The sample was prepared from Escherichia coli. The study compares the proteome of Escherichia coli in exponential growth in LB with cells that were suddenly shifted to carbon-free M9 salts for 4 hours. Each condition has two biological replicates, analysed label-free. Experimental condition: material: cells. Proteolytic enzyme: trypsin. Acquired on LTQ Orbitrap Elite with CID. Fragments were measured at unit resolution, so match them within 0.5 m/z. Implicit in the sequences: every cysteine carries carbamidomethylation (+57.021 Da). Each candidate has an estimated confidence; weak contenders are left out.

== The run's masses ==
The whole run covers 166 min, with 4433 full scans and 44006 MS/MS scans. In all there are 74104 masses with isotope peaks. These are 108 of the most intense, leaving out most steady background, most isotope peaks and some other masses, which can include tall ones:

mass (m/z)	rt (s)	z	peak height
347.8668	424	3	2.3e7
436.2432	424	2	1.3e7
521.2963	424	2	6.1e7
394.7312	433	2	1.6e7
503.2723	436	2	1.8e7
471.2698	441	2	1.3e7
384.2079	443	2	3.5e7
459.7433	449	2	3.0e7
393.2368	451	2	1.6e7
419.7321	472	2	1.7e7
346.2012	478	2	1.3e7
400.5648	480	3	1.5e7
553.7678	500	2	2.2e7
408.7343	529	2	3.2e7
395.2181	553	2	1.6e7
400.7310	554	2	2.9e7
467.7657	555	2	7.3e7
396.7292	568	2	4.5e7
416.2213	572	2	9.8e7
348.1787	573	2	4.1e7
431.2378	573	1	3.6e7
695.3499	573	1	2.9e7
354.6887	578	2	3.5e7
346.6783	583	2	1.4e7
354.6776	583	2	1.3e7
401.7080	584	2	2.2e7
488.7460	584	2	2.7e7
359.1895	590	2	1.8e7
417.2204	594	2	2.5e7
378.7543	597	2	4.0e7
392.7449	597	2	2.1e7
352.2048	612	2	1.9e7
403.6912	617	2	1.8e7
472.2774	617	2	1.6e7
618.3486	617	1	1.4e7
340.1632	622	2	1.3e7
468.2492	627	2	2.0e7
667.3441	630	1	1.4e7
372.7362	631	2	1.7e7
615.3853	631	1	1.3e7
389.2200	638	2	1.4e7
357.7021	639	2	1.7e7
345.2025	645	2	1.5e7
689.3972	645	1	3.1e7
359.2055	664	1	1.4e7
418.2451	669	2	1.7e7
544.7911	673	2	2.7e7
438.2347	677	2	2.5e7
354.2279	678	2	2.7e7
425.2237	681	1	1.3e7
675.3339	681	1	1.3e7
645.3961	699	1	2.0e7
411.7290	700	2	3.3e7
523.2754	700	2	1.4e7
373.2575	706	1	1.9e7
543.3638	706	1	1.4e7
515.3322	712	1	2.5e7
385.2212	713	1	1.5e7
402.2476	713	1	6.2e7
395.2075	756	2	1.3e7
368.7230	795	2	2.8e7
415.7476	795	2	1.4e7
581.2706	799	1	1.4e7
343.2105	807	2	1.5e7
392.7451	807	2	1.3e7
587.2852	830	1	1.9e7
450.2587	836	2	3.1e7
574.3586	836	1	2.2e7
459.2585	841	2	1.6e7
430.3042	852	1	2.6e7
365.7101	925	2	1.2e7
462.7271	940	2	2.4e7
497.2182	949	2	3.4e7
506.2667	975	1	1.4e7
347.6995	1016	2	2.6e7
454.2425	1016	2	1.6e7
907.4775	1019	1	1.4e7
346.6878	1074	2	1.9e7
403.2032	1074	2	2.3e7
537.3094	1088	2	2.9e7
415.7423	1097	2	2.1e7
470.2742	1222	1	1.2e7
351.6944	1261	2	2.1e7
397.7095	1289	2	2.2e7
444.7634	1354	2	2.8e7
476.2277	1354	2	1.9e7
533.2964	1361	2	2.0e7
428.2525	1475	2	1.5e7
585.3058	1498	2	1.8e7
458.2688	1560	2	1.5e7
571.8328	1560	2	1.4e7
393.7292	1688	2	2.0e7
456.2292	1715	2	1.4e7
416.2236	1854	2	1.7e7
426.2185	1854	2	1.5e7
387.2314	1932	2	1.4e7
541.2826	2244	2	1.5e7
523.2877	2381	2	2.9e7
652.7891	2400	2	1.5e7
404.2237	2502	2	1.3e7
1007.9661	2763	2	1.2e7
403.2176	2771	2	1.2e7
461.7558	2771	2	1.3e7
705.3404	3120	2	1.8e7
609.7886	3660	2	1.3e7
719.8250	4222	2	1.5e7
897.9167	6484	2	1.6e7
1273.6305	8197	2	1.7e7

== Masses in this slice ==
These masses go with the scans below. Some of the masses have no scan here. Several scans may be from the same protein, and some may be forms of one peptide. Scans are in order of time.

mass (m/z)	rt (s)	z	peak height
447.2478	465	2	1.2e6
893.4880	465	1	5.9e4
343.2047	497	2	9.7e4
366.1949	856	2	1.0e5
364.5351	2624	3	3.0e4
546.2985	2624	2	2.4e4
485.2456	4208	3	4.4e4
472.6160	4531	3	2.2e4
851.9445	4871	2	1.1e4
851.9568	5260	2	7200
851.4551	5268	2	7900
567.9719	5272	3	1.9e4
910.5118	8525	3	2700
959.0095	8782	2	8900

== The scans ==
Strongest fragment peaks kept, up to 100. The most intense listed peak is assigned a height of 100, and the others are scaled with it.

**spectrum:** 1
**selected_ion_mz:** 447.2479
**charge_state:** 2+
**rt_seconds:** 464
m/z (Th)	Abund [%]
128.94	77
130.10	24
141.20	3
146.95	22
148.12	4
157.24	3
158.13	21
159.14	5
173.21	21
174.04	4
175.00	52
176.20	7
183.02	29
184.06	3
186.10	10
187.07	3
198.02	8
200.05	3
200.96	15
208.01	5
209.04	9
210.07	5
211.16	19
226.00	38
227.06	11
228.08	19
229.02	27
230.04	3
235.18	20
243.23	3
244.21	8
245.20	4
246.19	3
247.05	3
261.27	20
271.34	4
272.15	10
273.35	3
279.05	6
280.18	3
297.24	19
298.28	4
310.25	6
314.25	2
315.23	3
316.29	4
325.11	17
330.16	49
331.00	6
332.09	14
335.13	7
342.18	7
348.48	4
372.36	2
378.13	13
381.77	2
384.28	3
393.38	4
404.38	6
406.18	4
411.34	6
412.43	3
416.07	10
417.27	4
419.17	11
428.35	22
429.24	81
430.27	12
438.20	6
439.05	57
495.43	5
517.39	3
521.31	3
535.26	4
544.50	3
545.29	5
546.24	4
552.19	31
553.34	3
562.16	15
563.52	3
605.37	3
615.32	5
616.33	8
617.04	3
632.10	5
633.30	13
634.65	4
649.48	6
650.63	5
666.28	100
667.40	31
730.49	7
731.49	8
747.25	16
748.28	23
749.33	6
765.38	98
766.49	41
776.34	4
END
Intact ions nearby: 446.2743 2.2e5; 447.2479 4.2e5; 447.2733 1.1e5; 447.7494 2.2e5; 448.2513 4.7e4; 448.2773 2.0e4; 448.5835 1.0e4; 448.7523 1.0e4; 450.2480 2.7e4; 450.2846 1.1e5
Suggested sequence: KVNGYANK
Chance of being right: 0.99
Close rivals: -
Protein: Glutaredoxin 2 (grxB, P0AC61)
Fragment assignments: 666.28 is y6+, 765.38 is y7+, 766.49 is y7+ isotope, 552.19 is y5+, 667.40 is y6+ isotope, 748.28 is y7-NH3+, 146.95 is y1+, 211.16 is b2-NH3+, 228.08 is b2+, 325.11 is b3-NH3+, 747.25 is b7+, 562.16 is b5+, 332.09 is y3+, 633.30 is b6+, 616.33 is b6-NH3+, 342.18 is b3+, 749.33 is y7-NH3+ isotope, 615.32 is b6-H2O+, 545.29 is b5-NH3+, 553.34 is y5+ isotope

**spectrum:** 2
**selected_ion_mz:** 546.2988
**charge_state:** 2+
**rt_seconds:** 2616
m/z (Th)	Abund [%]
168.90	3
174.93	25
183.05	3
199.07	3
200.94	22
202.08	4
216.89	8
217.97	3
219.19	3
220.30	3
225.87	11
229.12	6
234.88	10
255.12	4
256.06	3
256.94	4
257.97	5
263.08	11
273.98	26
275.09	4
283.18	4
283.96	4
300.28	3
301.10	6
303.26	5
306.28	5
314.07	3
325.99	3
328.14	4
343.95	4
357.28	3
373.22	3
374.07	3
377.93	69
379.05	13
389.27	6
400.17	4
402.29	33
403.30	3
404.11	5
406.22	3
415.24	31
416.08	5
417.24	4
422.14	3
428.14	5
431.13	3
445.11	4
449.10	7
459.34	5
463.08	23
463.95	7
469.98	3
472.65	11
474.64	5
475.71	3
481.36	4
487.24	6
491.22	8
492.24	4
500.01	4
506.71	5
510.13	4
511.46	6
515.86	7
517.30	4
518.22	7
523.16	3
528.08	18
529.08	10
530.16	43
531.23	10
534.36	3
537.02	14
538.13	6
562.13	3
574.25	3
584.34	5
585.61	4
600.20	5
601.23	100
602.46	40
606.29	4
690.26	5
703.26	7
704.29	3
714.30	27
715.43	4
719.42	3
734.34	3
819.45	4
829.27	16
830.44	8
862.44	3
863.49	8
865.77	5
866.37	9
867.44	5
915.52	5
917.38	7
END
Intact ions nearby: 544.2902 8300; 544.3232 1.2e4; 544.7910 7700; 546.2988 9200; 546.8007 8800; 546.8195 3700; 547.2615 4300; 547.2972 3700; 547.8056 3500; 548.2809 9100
Suggested sequence: FDDIAQKVR
Chance of being right: 0.99
Close rivals: -
Protein: D-tagatose-1,6-bisphosphate aldolase subunit GatY (gatY, Q8X4R2)
Fragment assignments: 601.23 is y5+, 377.93 is b3+, 530.16 is y4+, 402.29 is y3+, 415.24 is y7++, 714.30 is y6+, 273.98 is y2+, 174.93 is y1+, 463.08 is a4+, 829.27 is y7+, 537.02 is prec-H2O++, 379.05 is b3+ isotope, 263.08 is b2+, 472.65 is y8++, 531.23 is y4+ isotope, 234.88 is a2+, 830.44 is y7+ isotope, 917.38 is b8+, 715.43 is y6+ isotope, 562.13 is b5+, 403.30 is y3+ isotope

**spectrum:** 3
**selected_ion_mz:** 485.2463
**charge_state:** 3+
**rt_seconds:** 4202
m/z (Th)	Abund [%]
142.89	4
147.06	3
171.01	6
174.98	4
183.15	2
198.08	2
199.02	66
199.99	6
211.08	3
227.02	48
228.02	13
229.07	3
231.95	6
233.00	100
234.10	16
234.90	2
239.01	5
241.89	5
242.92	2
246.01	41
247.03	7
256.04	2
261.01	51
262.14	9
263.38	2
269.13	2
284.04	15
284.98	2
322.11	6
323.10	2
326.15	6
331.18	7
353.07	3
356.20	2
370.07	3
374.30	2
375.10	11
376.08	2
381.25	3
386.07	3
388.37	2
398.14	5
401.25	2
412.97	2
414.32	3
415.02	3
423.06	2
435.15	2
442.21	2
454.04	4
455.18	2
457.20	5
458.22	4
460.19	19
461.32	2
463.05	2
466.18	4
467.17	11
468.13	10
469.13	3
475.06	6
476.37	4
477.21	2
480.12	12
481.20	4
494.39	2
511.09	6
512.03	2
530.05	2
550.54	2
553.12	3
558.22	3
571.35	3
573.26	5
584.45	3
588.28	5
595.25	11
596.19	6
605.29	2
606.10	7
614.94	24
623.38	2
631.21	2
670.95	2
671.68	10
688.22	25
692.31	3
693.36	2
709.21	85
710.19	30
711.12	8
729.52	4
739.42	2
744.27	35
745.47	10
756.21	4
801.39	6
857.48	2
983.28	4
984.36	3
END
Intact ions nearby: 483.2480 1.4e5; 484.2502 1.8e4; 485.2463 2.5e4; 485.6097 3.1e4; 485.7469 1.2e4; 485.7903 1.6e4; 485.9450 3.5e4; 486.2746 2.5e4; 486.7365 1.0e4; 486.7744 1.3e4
Suggested sequence: IFGNCTTIATNNK
Chance of being right: 0.80
Close rivals: another sequence or form (prob. 0.20)
Protein: Ribosomal RNA large subunit methyltransferase G (rlmG, P42596), if the peptide is right
Fragment assignments: 233.00 is a2+, 261.01 is y2+ or b2+, 375.10 is y3+, 381.25 is y7++, 147.06 is y1+, 376.08 is y3+ isotope

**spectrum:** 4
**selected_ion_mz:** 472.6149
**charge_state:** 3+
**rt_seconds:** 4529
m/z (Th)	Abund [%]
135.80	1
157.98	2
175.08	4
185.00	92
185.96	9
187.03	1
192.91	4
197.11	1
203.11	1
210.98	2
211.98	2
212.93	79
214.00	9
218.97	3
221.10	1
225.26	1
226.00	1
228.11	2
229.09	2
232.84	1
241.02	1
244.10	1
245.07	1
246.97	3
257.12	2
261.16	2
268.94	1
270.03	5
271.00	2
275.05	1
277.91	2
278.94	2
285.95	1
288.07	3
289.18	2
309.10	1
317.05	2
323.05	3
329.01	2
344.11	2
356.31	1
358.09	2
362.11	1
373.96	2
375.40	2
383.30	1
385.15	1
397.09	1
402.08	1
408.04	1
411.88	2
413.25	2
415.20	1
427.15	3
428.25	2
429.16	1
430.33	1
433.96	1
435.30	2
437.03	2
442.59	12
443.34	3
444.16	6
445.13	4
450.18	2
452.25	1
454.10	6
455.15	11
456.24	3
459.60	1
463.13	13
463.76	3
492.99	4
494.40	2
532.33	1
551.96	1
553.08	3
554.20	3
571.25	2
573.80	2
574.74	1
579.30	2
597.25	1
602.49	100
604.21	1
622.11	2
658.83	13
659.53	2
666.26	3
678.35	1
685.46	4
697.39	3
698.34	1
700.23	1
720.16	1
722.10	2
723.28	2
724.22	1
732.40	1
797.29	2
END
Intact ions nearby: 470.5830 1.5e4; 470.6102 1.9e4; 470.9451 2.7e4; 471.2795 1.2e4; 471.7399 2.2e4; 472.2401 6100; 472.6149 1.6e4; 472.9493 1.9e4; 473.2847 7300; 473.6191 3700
Suggested sequence: VLGPTTTTLAWKK
Chance of being right: 0.95
Close rivals: -
Protein: Ribosomal RNA large subunit methyltransferase G (rlmG, P42596)
Fragment assignments: 602.49 is y11++, 185.00 is a2+, 212.93 is b2+, 658.83 is y12++, 442.59 is b9++, 573.80 is y10++

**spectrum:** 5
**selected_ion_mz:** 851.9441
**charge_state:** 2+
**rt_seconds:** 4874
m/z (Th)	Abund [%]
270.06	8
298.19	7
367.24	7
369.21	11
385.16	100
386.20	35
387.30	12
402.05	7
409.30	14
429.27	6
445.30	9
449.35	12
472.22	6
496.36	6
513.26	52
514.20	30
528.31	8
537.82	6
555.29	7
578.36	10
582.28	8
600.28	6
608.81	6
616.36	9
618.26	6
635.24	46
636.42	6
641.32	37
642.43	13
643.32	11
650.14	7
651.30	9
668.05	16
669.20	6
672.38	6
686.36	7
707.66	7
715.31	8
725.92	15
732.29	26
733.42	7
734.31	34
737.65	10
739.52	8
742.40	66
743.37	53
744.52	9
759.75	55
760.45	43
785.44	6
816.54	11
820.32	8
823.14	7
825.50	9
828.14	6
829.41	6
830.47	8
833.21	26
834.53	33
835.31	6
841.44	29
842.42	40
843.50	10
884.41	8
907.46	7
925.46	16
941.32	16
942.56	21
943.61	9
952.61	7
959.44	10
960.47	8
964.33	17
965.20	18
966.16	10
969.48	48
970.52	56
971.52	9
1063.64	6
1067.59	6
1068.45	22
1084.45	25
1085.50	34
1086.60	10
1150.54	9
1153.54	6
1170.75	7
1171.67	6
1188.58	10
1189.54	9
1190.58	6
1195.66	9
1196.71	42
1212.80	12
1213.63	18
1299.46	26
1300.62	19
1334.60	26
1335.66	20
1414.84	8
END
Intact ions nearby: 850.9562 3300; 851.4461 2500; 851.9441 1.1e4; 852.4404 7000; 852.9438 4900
Suggested sequence: IAPSPSSVMVVGESGTGK
Chance of being right: 0.99
Close rivals: -
Protein: Putative uric acid sigma-54-dependent transcriptional regulator UacR (uacR, Q46802)
Fragment assignments: 759.75 is y16++, 969.48 is b10+, 635.24 is y7+, 734.31 is y8+, 1334.60 is y14+, 1068.45 is b11+, 1335.66 is y14+ isotope, 964.33 is y10+, 668.05 is y14++, 369.21 is b4+, 578.36 is y6+, 1150.54 is y12+, 636.42 is y7+ isotope, 618.26 is y7-NH3+

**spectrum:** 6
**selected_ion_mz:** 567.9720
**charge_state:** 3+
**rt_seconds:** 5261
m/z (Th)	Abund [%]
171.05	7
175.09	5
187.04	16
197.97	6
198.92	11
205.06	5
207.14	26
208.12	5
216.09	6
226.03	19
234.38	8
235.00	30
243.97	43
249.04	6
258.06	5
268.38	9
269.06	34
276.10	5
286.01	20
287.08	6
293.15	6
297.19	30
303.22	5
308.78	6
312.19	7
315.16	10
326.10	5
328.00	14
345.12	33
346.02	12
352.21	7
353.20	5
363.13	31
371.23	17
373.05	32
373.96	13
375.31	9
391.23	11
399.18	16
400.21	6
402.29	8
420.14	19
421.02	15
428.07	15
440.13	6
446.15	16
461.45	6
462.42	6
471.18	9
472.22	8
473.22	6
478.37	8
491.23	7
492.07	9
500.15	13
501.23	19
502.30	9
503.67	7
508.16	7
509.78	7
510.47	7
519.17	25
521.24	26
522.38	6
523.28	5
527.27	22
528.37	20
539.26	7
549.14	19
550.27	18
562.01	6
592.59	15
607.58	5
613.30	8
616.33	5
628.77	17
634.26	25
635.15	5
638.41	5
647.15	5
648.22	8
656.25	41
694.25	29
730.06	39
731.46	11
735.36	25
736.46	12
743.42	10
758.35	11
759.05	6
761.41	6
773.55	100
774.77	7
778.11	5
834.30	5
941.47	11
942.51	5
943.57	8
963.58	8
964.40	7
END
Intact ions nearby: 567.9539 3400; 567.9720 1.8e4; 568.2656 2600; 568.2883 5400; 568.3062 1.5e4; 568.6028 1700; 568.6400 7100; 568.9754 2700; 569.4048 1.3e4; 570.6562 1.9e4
Suggested sequence: GVSFQELPIDGNAAKR
Chance of being right: 0.99
Close rivals: -
Protein: Glutaredoxin 3 (grxC, P0AC64)
Fragment assignments: 773.55 is y14++, 243.97 is b3+, 656.25 is y12++, 730.06 is y13++, 519.17 is b5+, 549.14 is y15+++, 501.23 is b5-H2O+, 226.03 is b3-H2O+, 592.59 is y11++, 391.23 is b4+, 941.47 is y9+, 731.46 is y7+, 743.42 is b7-H2O+, 471.18 is y9++, 502.30 is b5-H2O+ isotope, 648.22 is b6+, 216.09 is a3+, 761.41 is b7+, 303.22 is y2+, 942.51 is y9+ isotope, 616.33 is y6+, 175.09 is y1+

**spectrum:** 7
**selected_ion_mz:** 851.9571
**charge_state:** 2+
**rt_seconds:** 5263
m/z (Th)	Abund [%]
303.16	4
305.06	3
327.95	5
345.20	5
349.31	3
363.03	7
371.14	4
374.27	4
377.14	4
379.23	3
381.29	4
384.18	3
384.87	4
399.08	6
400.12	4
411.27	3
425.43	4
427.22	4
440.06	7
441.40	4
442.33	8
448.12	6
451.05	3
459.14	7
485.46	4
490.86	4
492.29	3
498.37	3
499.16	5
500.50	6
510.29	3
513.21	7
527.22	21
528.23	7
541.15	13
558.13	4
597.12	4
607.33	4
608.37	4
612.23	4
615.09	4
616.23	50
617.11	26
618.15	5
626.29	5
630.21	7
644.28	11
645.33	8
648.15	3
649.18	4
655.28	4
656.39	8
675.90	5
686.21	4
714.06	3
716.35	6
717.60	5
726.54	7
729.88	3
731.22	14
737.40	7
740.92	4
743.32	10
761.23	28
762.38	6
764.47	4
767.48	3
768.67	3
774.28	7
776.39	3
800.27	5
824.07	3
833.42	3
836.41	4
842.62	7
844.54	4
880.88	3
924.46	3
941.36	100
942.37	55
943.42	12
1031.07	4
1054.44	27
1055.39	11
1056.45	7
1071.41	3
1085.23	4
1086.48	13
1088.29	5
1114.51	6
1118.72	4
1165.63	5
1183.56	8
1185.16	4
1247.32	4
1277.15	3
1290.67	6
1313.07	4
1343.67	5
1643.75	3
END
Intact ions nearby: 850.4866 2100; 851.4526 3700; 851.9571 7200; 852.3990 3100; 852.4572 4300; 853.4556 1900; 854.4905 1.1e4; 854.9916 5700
Suggested sequence: GVSFQELPIDGNAAKR with an M+1 precursor
Chance of being right: 0.99
Close rivals: -
Protein: Glutaredoxin 3 (grxC, P0AC64)
Fragment assignments: 941.36 is y9+, 942.37 is y9+ isotope, 616.23 is y6+, 761.23 is b7+, 1054.44 is y10+, 617.11 is y6+ isotope, 731.22 is y7+, 1086.48 is b10+, 541.15 is y5-H2O+, 1055.39 is y10+ isotope, 743.32 is b7-H2O+, 656.39 is y12++, 1183.56 is y11+, 363.03 is a4+, 630.21 is b6-H2O+, 762.38 is b7+ isotope, 427.22 is y4-H2O+, 303.16 is y2+, 648.15 is b6+

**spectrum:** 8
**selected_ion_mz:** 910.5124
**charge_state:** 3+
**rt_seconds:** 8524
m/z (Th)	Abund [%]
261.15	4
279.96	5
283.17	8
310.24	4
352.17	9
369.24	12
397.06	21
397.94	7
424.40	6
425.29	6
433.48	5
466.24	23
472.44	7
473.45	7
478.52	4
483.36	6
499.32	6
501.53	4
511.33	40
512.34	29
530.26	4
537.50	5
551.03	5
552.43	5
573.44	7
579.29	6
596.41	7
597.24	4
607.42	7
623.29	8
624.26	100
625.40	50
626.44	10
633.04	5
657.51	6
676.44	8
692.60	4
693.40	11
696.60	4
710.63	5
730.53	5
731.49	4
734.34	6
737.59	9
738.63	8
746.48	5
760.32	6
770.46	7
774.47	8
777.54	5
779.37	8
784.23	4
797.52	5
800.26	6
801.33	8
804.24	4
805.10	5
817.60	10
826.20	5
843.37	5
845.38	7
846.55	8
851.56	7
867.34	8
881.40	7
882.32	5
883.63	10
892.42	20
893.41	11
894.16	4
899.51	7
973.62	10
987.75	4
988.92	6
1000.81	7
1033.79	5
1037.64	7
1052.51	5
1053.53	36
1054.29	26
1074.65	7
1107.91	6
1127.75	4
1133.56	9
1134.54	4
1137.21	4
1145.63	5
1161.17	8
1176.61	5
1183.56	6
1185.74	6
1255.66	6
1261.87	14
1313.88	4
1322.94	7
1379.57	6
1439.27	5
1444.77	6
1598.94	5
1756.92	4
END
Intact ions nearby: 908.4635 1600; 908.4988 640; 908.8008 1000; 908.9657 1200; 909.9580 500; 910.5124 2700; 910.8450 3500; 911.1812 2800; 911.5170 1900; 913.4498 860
Suggested sequence: (-17.03)-QWVNLPLVLHGASGLSTKDIQQTIK
Chance of being right: 0.90
Close rivals: -
Protein: D-tagatose-1,6-bisphosphate aldolase subunit GatY (gatY, Q8X4R2)
Fragment assignments: 624.26 is b5+, 625.40 is b5+ isotope, 511.33 is b4+, 1053.53 is y20++, 397.06 is b3+, 369.24 is a3+, 693.40 is a6+, 973.62 is y8+, 817.60 is b7-NH3+, 1074.65 is y9+, 845.38 is y7+, 397.94 is b3+ isotope, 1183.56 is b10+, 730.53 is y6+, 1756.92 is b17+

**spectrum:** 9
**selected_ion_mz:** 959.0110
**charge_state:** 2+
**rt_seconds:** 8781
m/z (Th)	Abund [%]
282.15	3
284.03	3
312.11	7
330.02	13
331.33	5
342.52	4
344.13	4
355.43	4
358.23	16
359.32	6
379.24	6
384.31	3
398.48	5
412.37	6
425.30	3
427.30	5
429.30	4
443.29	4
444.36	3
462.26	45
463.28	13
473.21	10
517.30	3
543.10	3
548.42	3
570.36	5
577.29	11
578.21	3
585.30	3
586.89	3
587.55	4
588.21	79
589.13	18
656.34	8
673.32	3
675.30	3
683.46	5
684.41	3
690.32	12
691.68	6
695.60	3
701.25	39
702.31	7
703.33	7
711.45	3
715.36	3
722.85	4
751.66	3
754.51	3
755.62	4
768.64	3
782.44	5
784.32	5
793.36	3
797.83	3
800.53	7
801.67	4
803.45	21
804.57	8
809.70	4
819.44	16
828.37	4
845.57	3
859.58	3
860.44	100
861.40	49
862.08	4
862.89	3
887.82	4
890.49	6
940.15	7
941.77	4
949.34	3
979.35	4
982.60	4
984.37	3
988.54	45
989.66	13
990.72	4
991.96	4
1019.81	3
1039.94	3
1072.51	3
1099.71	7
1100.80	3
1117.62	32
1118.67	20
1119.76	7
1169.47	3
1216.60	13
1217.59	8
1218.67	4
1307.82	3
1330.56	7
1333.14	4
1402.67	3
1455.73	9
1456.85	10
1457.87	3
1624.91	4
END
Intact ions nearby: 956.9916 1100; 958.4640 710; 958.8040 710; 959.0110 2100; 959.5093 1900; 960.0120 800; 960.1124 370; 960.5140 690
Suggested sequence: (-17.03)-QFVDDLVEKGLLDSVTR
Chance of being right: 0.99
Close rivals: -
Protein: L-serine dehydratase 1 (sdaA, P16095)
Fragment assignments: 860.44 is y8+, 588.21 is b5+, 861.40 is y8+ isotope, 988.54 is y9+, 462.26 is y4+, 701.25 is b6+, 1117.62 is y10+, 803.45 is y7+, 1118.67 is y10+ isotope, 589.13 is b5+ isotope, 358.23 is b3+ or y3-NH3+, 463.28 is y4+ isotope, 330.02 is a3+, 1216.60 is y11+, 989.66 is y9+ isotope, 690.32 is y6+, 577.29 is y5+, 473.21 is b4+, 1456.85 is b13+ isotope, 1455.73 is b13+, 804.57 is y7+ isotope, 1217.59 is y11+ isotope, 702.31 is b6+ isotope, 782.44 is b7-H2O+, 722.85 is y13++, 578.21 is y5+ isotope

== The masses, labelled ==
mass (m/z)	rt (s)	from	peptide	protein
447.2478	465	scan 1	KVNGYANK	grxB
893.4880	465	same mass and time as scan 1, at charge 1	KVNGYANK	grxB
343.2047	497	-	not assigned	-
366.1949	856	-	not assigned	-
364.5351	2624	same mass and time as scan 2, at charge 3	FDDIAQKVR	gatY
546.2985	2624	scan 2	FDDIAQKVR	gatY
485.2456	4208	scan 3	IFGNCTTIATNNK (uncertain)	rlmG, if the peptide is right
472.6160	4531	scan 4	VLGPTTTTLAWKK	rlmG
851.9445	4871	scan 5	IAPSPSSVMVVGESGTGK	uacR
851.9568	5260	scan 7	GVSFQELPIDGNAAKR with an M+1 precursor	grxC
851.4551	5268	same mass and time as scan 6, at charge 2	GVSFQELPIDGNAAKR	grxC
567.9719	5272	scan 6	GVSFQELPIDGNAAKR	grxC
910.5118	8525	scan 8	(-17.03)-QWVNLPLVLHGASGLSTKDIQQTIK	gatY
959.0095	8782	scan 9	(-17.03)-QFVDDLVEKGLLDSVTR	sdaA

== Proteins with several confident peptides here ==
- Scans 2 and 8: 2 peptides of D-tagatose-1,6-bisphosphate aldolase subunit GatY (gatY, Q8X4R2). These scans cover residues 87-95 and 199-223 of its 284 residues.